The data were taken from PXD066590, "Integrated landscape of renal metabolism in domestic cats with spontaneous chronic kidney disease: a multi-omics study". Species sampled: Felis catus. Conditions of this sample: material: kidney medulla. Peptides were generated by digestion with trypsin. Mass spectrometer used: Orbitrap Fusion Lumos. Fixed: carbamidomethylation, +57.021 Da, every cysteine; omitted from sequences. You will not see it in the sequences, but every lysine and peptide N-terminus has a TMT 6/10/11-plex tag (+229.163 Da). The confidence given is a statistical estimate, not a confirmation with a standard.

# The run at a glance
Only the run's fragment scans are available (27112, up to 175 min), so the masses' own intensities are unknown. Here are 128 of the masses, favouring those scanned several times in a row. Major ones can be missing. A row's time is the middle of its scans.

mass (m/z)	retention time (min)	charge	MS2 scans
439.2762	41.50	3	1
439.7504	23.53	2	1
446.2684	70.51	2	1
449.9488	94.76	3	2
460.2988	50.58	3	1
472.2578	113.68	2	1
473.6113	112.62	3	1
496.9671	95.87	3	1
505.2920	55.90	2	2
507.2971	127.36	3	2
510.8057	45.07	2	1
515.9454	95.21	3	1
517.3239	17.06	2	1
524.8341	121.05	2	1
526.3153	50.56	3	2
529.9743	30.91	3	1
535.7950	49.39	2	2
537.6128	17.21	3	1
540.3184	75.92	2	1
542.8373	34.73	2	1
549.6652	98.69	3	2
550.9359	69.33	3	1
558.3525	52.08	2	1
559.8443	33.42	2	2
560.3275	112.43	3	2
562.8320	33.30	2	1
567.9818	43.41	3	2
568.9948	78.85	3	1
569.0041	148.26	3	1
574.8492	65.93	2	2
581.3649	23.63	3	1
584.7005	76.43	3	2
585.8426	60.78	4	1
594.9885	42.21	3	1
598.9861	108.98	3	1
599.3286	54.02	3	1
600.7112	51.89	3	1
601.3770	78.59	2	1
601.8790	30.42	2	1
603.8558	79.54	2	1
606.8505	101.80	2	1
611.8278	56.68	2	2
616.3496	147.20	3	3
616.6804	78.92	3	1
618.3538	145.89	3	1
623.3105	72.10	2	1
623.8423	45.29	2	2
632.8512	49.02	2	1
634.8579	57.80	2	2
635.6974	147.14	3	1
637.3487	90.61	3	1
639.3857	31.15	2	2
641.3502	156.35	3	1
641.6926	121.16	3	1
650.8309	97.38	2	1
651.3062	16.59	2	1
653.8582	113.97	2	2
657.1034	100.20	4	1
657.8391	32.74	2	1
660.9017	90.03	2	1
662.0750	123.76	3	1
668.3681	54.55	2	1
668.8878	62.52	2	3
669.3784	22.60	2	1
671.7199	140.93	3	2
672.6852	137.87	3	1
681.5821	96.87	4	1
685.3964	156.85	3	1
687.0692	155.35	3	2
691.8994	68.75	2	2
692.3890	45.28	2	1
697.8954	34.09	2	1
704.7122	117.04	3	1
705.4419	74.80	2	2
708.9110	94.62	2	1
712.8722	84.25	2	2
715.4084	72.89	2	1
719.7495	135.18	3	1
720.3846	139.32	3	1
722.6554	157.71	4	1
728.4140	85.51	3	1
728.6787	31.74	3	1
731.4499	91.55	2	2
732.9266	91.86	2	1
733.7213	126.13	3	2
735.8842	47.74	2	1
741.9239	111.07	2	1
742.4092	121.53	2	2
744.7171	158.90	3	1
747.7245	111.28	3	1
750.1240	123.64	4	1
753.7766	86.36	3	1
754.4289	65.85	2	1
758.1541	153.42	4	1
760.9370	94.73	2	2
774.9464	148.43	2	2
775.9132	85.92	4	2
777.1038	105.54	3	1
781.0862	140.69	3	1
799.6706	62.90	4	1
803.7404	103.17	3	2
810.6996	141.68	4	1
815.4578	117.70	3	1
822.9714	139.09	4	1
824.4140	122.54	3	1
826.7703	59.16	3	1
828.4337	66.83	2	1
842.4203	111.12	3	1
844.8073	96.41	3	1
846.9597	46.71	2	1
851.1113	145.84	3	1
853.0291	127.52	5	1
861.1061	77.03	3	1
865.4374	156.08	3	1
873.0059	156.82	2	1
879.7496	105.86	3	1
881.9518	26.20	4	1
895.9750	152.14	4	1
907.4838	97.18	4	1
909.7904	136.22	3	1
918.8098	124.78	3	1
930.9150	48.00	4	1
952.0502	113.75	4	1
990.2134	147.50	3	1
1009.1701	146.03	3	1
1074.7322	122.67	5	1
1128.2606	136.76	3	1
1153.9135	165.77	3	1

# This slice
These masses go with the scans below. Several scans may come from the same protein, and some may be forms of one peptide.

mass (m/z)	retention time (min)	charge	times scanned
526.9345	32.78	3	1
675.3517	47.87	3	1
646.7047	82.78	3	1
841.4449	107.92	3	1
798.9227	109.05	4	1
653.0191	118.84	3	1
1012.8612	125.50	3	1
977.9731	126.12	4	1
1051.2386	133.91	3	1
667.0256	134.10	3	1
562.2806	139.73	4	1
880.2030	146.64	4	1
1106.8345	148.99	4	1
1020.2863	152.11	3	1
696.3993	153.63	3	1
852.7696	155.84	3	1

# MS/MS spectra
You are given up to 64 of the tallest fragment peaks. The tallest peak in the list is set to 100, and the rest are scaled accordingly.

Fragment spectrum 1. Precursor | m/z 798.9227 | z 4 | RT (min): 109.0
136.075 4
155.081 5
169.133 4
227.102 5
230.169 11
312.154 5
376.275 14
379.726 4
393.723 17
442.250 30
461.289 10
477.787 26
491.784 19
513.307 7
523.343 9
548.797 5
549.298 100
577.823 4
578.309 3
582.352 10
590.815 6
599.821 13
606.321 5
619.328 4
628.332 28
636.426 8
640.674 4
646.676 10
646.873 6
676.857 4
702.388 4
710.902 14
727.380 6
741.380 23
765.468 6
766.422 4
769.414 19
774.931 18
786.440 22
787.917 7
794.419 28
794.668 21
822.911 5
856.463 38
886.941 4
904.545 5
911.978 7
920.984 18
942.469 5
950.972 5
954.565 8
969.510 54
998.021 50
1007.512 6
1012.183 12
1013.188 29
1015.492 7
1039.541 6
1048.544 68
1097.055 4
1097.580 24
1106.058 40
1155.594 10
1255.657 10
Leading candidate: RQASGGPVDTGPEYQQELERELFK
Certainty: 99%
Assignments:
- 376.275: y1
- 523.343: y2
- 636.426: y3
- 765.468: y4
- 461.289: y5++
- 582.352: y7++
- 646.873: y8++
- 710.902: y9++
- 774.931: y10++
- 856.463: y11++
- 920.984: y12++
- 969.510: y13++
- 646.676: y13+++
- 998.021: y14++
- 1048.544: y15++
- 1106.058: y16++
- 1155.594: y17++
- 786.440: b6
- 393.723: b6++
- 442.250: b7++
- 491.784: b8++
- 1097.580: b9
- 549.298: b9++
- 599.821: b10++
- 1255.657: b11
- 628.332: b11++
- 676.857: b12++
- 741.380: b13++
- 822.911: b14++
- 886.941: b15++
- 950.972: b16++
- 1015.492: b17++
- 904.545: y5-NH3
- 702.388: y9-NH3++
- 766.422: y10-NH3++
- 911.978: y12-H2O++
- 1039.541: y15-H2O++
- 1097.055: y16-H2O++
- 769.414: b6-NH3
- 590.815: b10-H2O++
- 619.328: b11-H2O++
- 794.419: precursor-H2O++++
- 794.668: precursor-NH3++++
- 155.081: int GP
- 227.102: int PE
- 312.154: int PVD
- 136.075: Y immonium
- 230.169: tag ion

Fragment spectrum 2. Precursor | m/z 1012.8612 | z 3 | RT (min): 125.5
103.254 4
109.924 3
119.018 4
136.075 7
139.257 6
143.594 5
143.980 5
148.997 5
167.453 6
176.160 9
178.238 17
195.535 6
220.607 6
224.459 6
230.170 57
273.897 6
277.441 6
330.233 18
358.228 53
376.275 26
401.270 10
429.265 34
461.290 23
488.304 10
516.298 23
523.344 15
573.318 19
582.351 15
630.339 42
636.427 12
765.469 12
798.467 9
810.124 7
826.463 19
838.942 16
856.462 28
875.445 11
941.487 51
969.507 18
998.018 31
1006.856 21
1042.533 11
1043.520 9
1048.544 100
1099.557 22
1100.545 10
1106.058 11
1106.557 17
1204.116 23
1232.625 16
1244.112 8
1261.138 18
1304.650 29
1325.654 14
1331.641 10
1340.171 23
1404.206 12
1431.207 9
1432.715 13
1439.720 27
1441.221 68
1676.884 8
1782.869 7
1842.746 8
Against scan 1, the neutral mass is about 156.10 Da lighter. Recurring here: scan 1's y4, y5++, y7++, y11++, y13++, y14++, y15++ and y16++. Shifted by that mass: that scan's b6 to 630.339 (b5 here), b9 to 941.487 (b8 here), b11 to 1099.557 (b10 here).
Leading candidate: QASGGPVDTGPEYQQELERELFK
Certainty: 99%
Assignments:
- 376.275: y1
- 523.344: y2
- 636.427: y3
- 765.469: y4
- 461.290: y5++
- 582.351: y7++
- 856.462: y11++
- 969.507: y13++
- 998.018: y14++
- 1048.544: y15++
- 1106.058: y16++
- 1204.116: y18++
- 1232.625: y19++
- 1261.138: y20++
- 1304.650: y21++
- 1340.171: y22++
- 358.228: b1
- 429.265: b2
- 516.298: b3
- 573.318: b4
- 630.339: b5
- 826.463: b7
- 941.487: b8
- 1042.533: b9
- 1099.557: b10
- 1325.654: b12
- 330.233: a1
- 401.270: a2
- 488.304: a3
- 798.467: a7
- 1006.856: precursor-H2O+++
- 136.075: Y immonium
- 230.170: tag ion
- 1106.557: y16++ isotope

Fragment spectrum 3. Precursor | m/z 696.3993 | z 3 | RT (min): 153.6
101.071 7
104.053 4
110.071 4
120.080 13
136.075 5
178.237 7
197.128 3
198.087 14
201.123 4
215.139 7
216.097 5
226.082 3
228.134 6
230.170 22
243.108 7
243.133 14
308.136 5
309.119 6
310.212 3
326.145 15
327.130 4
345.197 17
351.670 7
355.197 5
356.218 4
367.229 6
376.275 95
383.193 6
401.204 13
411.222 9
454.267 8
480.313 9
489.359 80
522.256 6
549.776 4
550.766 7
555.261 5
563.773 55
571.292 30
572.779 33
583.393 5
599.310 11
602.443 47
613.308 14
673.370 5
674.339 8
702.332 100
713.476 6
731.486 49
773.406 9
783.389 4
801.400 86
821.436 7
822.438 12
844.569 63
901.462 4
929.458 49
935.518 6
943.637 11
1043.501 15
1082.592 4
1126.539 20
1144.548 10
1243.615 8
Leading candidate: DPEMVQNTVLELIK
Certainty: 99%
Assignments:
- 376.275: y1
- 489.359: y2
- 602.443: y3
- 731.486: y4
- 844.569: y5
- 943.637: y6
- 345.197: b1
- 571.292: b3
- 702.332: b4
- 801.400: b5
- 929.458: b6
- 1043.501: b7
- 1144.548: b8
- 1243.615: b9
- 713.476: y4-H2O
- 783.389: b5-H2O
- 1126.539: b8-H2O
- 674.339: a4
- 773.406: a5
- 901.462: a6
- 198.087: int NT-H2O
- 201.123: int TV
- 215.139: int LE-CO
- 216.097: int NT
- 228.134: int VQ
- 243.108: int QN
- 243.133: int LE
- 356.218: int LEL
- 101.071: Q immonium
- 104.053: M immonium
- 230.170: tag ion

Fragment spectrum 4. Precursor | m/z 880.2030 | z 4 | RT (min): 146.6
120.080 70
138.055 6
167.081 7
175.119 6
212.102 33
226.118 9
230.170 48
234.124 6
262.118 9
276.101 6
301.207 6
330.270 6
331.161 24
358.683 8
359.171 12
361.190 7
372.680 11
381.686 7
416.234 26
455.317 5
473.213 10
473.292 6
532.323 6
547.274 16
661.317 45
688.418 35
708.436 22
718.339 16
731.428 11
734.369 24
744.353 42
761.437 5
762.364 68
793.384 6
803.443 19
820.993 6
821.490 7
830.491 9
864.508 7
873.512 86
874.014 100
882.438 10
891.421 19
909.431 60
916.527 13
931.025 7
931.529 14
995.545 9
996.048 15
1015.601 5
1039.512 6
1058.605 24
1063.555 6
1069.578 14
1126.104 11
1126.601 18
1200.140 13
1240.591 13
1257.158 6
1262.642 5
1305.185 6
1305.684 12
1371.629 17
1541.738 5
Leading candidate: ADMNTFPNFNFEDPKFEVIDKPQS
Certainty: 99%
Assignments:
- 331.161: y3
- 688.418: y4
- 803.443: y5
- 916.527: y6
- 1015.601: y7
- 873.512: y11++
- 931.025: y12++
- 995.545: y13++
- 1126.104: y15++
- 1305.185: y18++
- 301.207: b1
- 416.234: b2
- 547.274: b3
- 661.317: b4
- 762.364: b5
- 909.431: b6
- 864.508: y11-H2O++
- 744.353: b5-H2O
- 891.421: b6-H2O
- 734.369: a5
- 212.102: int PN
- 226.118: int PQ
- 234.124: int NF-CO
- 262.118: int NF
- 359.171: int FPN
- 455.317: int PK
- 473.213: int PNFN
- 473.292: int DK
- 731.428: int PKFE
- 830.491: int PKFEV
- 120.080: F immonium
- 230.170: tag ion
- 874.014: y11++ isotope
- 931.529: y12++ isotope
- 996.048: y13++ isotope
- 1126.601: y15++ isotope
- 1305.684: y18++ isotope

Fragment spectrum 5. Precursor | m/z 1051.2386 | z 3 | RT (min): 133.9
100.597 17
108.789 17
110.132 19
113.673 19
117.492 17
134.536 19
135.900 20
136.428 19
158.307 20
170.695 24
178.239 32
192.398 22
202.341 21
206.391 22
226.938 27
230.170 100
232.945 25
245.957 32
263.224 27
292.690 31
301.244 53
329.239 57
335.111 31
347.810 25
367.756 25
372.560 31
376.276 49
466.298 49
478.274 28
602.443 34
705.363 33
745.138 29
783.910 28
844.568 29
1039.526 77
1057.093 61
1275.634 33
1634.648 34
Against scan 3, this peptide measures about 1064.52 Da heavier. The peaks in common include that scan's y1, y3 and y5.
Leading candidate: VHAVQCDVRDPEMVQNTVLELIK
Certainty: 90%
Assignments:
- 376.276: y1
- 602.443: y3
- 844.568: y5
- 1057.093: y16++
- 329.239: b1
- 466.298: b2
- 1039.526: b7
- 705.363: b10++
- 1275.634: b20++
- 301.244: a1
- 230.170: tag ion

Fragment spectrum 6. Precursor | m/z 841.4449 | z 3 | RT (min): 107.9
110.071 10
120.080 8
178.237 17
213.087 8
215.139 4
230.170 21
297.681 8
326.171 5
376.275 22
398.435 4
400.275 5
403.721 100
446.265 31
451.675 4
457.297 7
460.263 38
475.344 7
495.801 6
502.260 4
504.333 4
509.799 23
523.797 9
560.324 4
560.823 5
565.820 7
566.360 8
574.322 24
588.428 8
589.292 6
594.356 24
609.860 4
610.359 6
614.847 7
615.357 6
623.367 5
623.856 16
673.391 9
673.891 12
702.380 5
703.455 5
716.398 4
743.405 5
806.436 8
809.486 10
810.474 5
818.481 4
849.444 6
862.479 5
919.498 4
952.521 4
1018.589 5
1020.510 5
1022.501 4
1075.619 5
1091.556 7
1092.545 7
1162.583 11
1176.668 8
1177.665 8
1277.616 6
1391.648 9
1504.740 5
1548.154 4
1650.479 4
Leading candidate: VAGHPDIVINN(+0.98)AAGNFISPTER
Certainty: 80%
Close rivals: VAGHPDIVIN(+0.98)NAAGNFISPTER (confidence 20%)
The fragments leave the site open.
Assignments under the best match:
- 502.260: y4
- 589.292: y5
- 702.380: y6
- 849.444: y7
- 1020.510: y9
- 1091.556: y10
- 1162.583: y11
- 1277.616: y12
- 1391.648: y13
- 1504.740: y14
- 400.275: b2
- 457.297: b3
- 594.356: b4
- 297.681: b4++
- 806.436: b6
- 403.721: b6++
- 460.263: b7++
- 1018.589: b8
- 509.799: b8++
- 623.367: b10++
- 716.398: b12++
- 673.391: b5-H2O
- 614.847: b10-NH3++
- 743.405: b13-NH3++
- 566.360: a4
- 213.087: int PD
- 326.171: int PDI
- 110.071: H immonium
- 120.080: F immonium
- 230.170: tag ion

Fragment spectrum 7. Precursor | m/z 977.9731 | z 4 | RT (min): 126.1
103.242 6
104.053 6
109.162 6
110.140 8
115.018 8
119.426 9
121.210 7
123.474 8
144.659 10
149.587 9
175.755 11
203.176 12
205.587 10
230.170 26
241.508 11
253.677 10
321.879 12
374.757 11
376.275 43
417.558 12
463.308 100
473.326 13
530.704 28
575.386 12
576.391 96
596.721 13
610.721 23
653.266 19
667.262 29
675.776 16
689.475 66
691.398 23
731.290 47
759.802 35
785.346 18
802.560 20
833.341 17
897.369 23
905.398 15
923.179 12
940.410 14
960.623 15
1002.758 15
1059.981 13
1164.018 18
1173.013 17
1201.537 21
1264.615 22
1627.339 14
Leading candidate: ECEHCDCLQGFQLTHSLGGGTGSGMGTLLISK
Certainty: 99%
Assignments:
- 376.275: y1
- 463.308: y2
- 576.391: y3
- 689.475: y4
- 802.560: y5
- 960.623: y7
- 785.346: b4
- 530.704: b6++
- 610.721: b7++
- 667.262: b8++
- 731.290: b9++
- 759.802: b10++
- 833.341: b11++
- 897.369: b12++
- 1173.013: b17++
- 1201.537: b18++
- 1002.758: b26+++
- 1164.018: b17-H2O++
- 104.053: M immonium
- 230.170: tag ion

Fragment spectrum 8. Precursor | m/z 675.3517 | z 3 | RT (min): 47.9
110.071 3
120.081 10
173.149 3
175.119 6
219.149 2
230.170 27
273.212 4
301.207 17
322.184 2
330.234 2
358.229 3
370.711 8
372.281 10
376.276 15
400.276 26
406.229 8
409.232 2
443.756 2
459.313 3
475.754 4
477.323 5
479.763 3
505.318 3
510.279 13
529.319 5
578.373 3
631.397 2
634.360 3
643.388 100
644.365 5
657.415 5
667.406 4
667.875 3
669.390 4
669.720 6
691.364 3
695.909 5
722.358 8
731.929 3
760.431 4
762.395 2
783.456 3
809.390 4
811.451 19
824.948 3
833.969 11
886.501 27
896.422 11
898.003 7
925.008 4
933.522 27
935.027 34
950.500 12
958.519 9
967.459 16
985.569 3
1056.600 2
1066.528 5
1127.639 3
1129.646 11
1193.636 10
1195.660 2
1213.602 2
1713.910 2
Leading candidate: GIENPAFVASSPDTPHR
Certainty: 99%
Assignments:
- 175.119: y1
- 409.232: y3
- 510.279: y4
- 722.358: y6
- 809.390: y7
- 896.422: y8
- 967.459: y9
- 1066.528: y10
- 1213.602: y11
- 400.276: b2
- 529.319: b3
- 811.451: b6
- 958.519: b7
- 372.281: a2
- 783.456: a6
- 110.071: H immonium
- 120.081: F immonium
- 230.170: tag ion

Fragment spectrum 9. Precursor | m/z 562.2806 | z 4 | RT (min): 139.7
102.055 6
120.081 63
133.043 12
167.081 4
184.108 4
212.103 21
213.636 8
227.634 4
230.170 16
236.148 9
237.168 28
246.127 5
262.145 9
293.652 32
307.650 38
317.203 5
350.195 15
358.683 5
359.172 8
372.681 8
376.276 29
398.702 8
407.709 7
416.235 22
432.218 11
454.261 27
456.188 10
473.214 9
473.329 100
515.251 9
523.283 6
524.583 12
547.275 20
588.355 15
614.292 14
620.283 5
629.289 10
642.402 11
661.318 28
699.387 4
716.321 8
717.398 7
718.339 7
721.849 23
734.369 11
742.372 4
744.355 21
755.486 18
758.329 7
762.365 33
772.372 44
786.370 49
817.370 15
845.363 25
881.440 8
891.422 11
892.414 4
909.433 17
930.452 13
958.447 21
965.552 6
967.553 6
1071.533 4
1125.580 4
Leading candidate: ADMNTFPNFNFEDPK selected as M+1
Certainty: 99%
Assignments:
- 376.276: y1
- 473.329: y2
- 237.168: y2++
- 588.355: y3
- 717.398: y4
- 1125.580: y7
- 742.372: y10++
- 416.235: b2
- 547.275: b3
- 661.318: b4
- 762.365: b5
- 909.433: b6
- 699.387: y4-H2O
- 350.195: y4-H2O++
- 744.355: b5-H2O
- 891.422: b6-H2O
- 892.414: b6-NH3
- 734.369: a5
- 881.440: a6
- 184.108: int PN-CO
- 212.103: int PN
- 359.172: int FPN
- 473.214: int PNFN
- 620.283: int PNFNF
- 102.055: E immonium
- 120.081: F immonium
- 230.170: tag ion

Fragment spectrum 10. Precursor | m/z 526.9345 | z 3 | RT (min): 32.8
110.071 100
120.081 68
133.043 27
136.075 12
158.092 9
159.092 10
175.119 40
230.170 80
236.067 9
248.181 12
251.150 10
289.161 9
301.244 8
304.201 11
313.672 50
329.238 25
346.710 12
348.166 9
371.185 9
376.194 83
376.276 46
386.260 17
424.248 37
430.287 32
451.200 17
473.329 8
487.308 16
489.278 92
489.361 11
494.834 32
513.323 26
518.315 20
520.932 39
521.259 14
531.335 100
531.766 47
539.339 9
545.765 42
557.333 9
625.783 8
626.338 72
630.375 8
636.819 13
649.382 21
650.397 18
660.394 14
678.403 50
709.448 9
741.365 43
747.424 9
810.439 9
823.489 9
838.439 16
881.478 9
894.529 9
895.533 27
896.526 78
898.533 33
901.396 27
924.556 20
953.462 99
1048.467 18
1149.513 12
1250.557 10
Leading candidate: VTTFCDHLSNR
Certainty: 99%
Assignments:
- 175.119: y1
- 289.161: y2
- 376.194: y3
- 489.278: y4
- 626.338: y5
- 313.672: y5++
- 741.365: y6
- 371.185: y6++
- 901.396: y7
- 451.200: y7++
- 1048.467: y8
- 1149.513: y9
- 1250.557: y10
- 625.783: y10++
- 329.238: b1
- 430.287: b2
- 531.335: b3
- 678.403: b4
- 838.439: b5
- 953.462: b6
- 545.765: b7++
- 158.092: y1-NH3
- 513.323: b3-H2O
- 660.394: b4-H2O
- 636.819: b9-H2O++
- 301.244: a1
- 810.439: a5
- 520.932: precursor-H2O+++
- 521.259: precursor-NH3+++
- 251.150: int HL
- 110.071: H immonium
- 120.081: F immonium
- 133.043: C(cam) immonium
- 230.170: tag ion

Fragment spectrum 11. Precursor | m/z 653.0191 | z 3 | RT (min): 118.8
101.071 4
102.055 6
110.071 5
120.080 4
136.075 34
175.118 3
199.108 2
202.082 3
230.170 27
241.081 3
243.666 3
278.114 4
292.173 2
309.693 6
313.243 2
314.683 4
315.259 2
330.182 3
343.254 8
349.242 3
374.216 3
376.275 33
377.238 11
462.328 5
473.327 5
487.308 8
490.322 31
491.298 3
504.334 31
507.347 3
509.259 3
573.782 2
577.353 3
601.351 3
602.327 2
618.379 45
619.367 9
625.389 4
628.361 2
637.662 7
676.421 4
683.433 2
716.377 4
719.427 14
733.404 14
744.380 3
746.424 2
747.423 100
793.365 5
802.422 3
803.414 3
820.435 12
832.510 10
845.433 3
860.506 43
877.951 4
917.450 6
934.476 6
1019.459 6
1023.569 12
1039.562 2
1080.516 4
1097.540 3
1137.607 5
Leading candidate: FLQEIYNSNN(+0.98)QK
Certainty: 98%
Assignments:
- 376.275: y1
- 504.334: y2
- 733.404: y4
- 820.435: y5
- 934.476: y6
- 1097.540: y7
- 377.238: b1
- 490.322: b2
- 618.379: b3
- 747.423: b4
- 860.506: b5
- 1023.569: b6
- 1137.607: b7
- 487.308: y2-NH3
- 716.377: y4-NH3
- 802.422: y5-H2O
- 803.414: y5-NH3
- 917.450: y6-NH3
- 1080.516: y7-NH3
- 601.351: b3-NH3
- 349.242: a1
- 462.328: a2
- 719.427: a4
- 832.510: a5
- 202.082: int NS
- 278.114: int YN
- 101.071: Q immonium
- 102.055: E immonium
- 120.080: F immonium
- 136.075: Y immonium
- 230.170: tag ion

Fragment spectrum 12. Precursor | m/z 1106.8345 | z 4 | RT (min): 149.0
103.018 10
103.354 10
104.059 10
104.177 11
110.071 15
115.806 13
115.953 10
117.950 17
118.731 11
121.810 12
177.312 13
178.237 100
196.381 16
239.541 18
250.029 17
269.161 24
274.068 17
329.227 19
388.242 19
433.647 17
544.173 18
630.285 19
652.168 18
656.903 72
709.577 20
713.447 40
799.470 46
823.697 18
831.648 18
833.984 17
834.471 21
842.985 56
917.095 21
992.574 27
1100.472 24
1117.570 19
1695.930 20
Leading candidate: KVVNLNGELGDSWIVPLDNLTKDDLDEEEDTHL selected as M+1
Certainty: 60%
Close rivals: another sequence or form (confidence 40%)
Assignments:
- 269.161: y2
- 1100.472: y9
- 656.903: b8++
- 713.447: b9++
- 799.470: b11++
- 842.985: b12++
- 992.574: b14++
- 833.984: b12-H2O++
- 834.471: b12-NH3++
- 110.071: H immonium

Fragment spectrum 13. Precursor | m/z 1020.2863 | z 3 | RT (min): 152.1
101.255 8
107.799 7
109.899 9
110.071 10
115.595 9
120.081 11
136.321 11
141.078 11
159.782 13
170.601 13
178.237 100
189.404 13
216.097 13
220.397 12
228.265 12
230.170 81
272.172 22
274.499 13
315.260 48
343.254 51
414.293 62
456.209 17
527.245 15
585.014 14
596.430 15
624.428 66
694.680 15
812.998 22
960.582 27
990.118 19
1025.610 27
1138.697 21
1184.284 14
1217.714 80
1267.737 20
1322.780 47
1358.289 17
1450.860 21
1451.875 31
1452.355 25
Leading candidate: LAPIPETQAVAIKEIAIQTNLLPR selected as M+1
Certainty: 90%
Assignments:
- 272.172: y2
- 1025.610: y9
- 1138.697: y10
- 1267.737: y11
- 812.998: y12++
- 990.118: y16++
- 1217.714: y20++
- 1322.780: y22++
- 343.254: b1
- 414.293: b2
- 624.428: b4
- 960.582: b14++
- 315.260: a1
- 596.430: a4
- 216.097: int TN
- 456.209: int PETQ
- 527.245: int PETQA
- 230.170: tag ion

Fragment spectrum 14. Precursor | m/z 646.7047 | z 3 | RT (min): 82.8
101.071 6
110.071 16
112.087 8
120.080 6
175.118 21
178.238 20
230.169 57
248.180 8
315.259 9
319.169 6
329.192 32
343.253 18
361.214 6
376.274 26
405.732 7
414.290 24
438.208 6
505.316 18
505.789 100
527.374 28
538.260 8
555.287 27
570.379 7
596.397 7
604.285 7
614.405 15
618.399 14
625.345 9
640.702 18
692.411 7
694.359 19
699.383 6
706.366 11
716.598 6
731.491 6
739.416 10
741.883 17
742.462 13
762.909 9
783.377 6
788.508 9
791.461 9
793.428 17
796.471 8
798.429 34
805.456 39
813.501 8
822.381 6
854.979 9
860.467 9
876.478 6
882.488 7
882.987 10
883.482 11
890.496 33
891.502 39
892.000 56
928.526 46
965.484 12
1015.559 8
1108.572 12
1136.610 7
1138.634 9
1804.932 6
Leading candidate: LALSQADSLVRPEGPR
Certainty: 99%
Assignments:
- 175.118: y1
- 329.192: y3
- 555.287: y5
- 405.732: y7++
- 505.789: y9++
- 706.366: y13++
- 762.909: y14++
- 798.429: y15++
- 343.253: b1
- 414.290: b2
- 527.374: b3
- 614.405: b4
- 742.462: b5
- 813.501: b6
- 928.526: b7
- 1015.559: b8
- 692.411: b11++
- 805.456: b13++
- 882.488: b15++
- 538.260: y5-NH3
- 694.359: y6-NH3
- 793.428: y7-NH3
- 1108.572: y10-NH3
- 596.397: b4-H2O
- 796.471: b6-NH3
- 315.259: a1
- 640.702: precursor-H2O+++
- 101.071: Q immonium
- 112.087: R-NH3 immonium
- 230.169: tag ion
- 882.987: b15++ isotope
- 883.482: b15++ 2nd isotope

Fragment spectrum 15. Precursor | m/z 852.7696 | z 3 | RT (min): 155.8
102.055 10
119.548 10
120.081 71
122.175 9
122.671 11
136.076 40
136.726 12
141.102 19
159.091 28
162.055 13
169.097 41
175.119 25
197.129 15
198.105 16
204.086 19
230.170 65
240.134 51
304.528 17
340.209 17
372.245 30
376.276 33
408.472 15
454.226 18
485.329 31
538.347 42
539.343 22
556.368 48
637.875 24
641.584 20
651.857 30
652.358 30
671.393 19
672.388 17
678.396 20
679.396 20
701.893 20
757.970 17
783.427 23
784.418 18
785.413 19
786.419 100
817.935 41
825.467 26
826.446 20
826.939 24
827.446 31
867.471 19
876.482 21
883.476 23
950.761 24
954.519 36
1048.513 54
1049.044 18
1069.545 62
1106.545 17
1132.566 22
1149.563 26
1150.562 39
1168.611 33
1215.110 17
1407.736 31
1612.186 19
Leading candidate: AALADDFDTPAAVDAVMDLIHR
Certainty: 99%
Assignments:
- 175.119: y1
- 538.347: y4
- 784.418: y6
- 883.476: y7
- 954.519: y8
- 1069.545: y9
- 1168.611: y10
- 1407.736: y13
- 372.245: b2
- 485.329: b3
- 556.368: b4
- 671.393: b5
- 786.419: b6
- 1048.513: b8
- 1149.563: b9
- 240.134: int PAA
- 454.226: int PAAVD
- 120.081: F immonium
- 230.170: tag ion

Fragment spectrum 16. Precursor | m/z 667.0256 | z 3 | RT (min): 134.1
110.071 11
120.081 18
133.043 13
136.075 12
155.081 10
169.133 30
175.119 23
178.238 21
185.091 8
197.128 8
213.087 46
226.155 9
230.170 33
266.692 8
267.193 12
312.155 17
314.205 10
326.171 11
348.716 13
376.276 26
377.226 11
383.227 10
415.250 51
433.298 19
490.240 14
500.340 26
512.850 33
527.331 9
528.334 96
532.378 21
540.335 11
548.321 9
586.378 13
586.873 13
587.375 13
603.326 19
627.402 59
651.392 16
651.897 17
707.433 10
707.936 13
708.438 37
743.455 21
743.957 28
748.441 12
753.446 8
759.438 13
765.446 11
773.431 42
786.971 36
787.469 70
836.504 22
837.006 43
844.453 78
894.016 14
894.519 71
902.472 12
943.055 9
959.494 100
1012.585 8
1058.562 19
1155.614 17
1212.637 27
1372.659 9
Leading candidate: GQLVCGPVGEGLLWER
Certainty: 99%
Assignments:
- 175.119: y1
- 490.240: y3
- 603.326: y4
- 773.431: y6
- 902.472: y7
- 959.494: y8
- 1058.562: y9
- 1155.614: y10
- 1212.637: y11
- 1372.659: y12
- 415.250: b2
- 528.334: b3
- 627.402: b4
- 844.453: b6
- 500.340: a3
- 133.043: C(cam) immonium
- 230.170: tag ion

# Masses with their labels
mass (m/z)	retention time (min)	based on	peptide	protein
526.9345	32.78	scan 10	VTTFCDHLSNR	C1QC
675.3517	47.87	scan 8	GIENPAFVASSPDTPHR	SLCO4A1
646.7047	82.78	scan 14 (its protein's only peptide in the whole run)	LALSQADSLVRPEGPR	TIMM29 (rests on one peptide)
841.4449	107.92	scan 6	VAGHPDIVINN(+0.98)AAGNFISPTER (site uncertain)	NADK
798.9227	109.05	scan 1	RQASGGPVDTGPEYQQELERELFK	ATP5PF
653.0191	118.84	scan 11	FLQEIYNSNN(+0.98)QK	FGG
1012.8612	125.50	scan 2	QASGGPVDTGPEYQQELERELFK	ATP5PF
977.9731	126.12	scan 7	ECEHCDCLQGFQLTHSLGGGTGSGMGTLLISK	a variant or close relative of TUBB4B
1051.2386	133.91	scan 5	VHAVQCDVRDPEMVQNTVLELIK	NADK
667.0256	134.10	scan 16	GQLVCGPVGEGLLWER	CARS2
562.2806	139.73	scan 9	ADMNTFPNFNFEDPK selected as M+1	ATP5PF
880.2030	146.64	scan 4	ADMNTFPNFNFEDPKFEVIDKPQS	ATP5PF
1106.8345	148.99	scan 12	KVVNLNGELGDSWIVPLDNLTKDDLDEEEDTHL selected as M+1 (uncertain)	PODXL, if the peptide is right
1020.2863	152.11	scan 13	LAPIPETQAVAIKEIAIQTNLLPR selected as M+1	PODXL
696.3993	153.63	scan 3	DPEMVQNTVLELIK	NADK
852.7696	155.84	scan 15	AALADDFDTPAAVDAVMDLIHR	CARS2

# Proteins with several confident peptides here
- Scans 1, 2, 4 and 9: 4 peptides of ATP synthase peripheral stalk subunit F6, mitochondrial (ATP5PF, A0ABI7YEX0). These scans cover residues 67-90 and 98-121 of its 121 residues.
- Scans 3, 5 and 6: 3 peptides of 2,4-dienoyl-CoA reductase 1 (NADK, A0ABI7YMC4). These scans cover residues 308-352 of its 532 residues.
- Scans 15 and 16: 2 peptides of cysteine--tRNA ligase (CARS2, A0ABI7WHH2). These scans cover residues 609-624 and 634-655 of its 786 residues.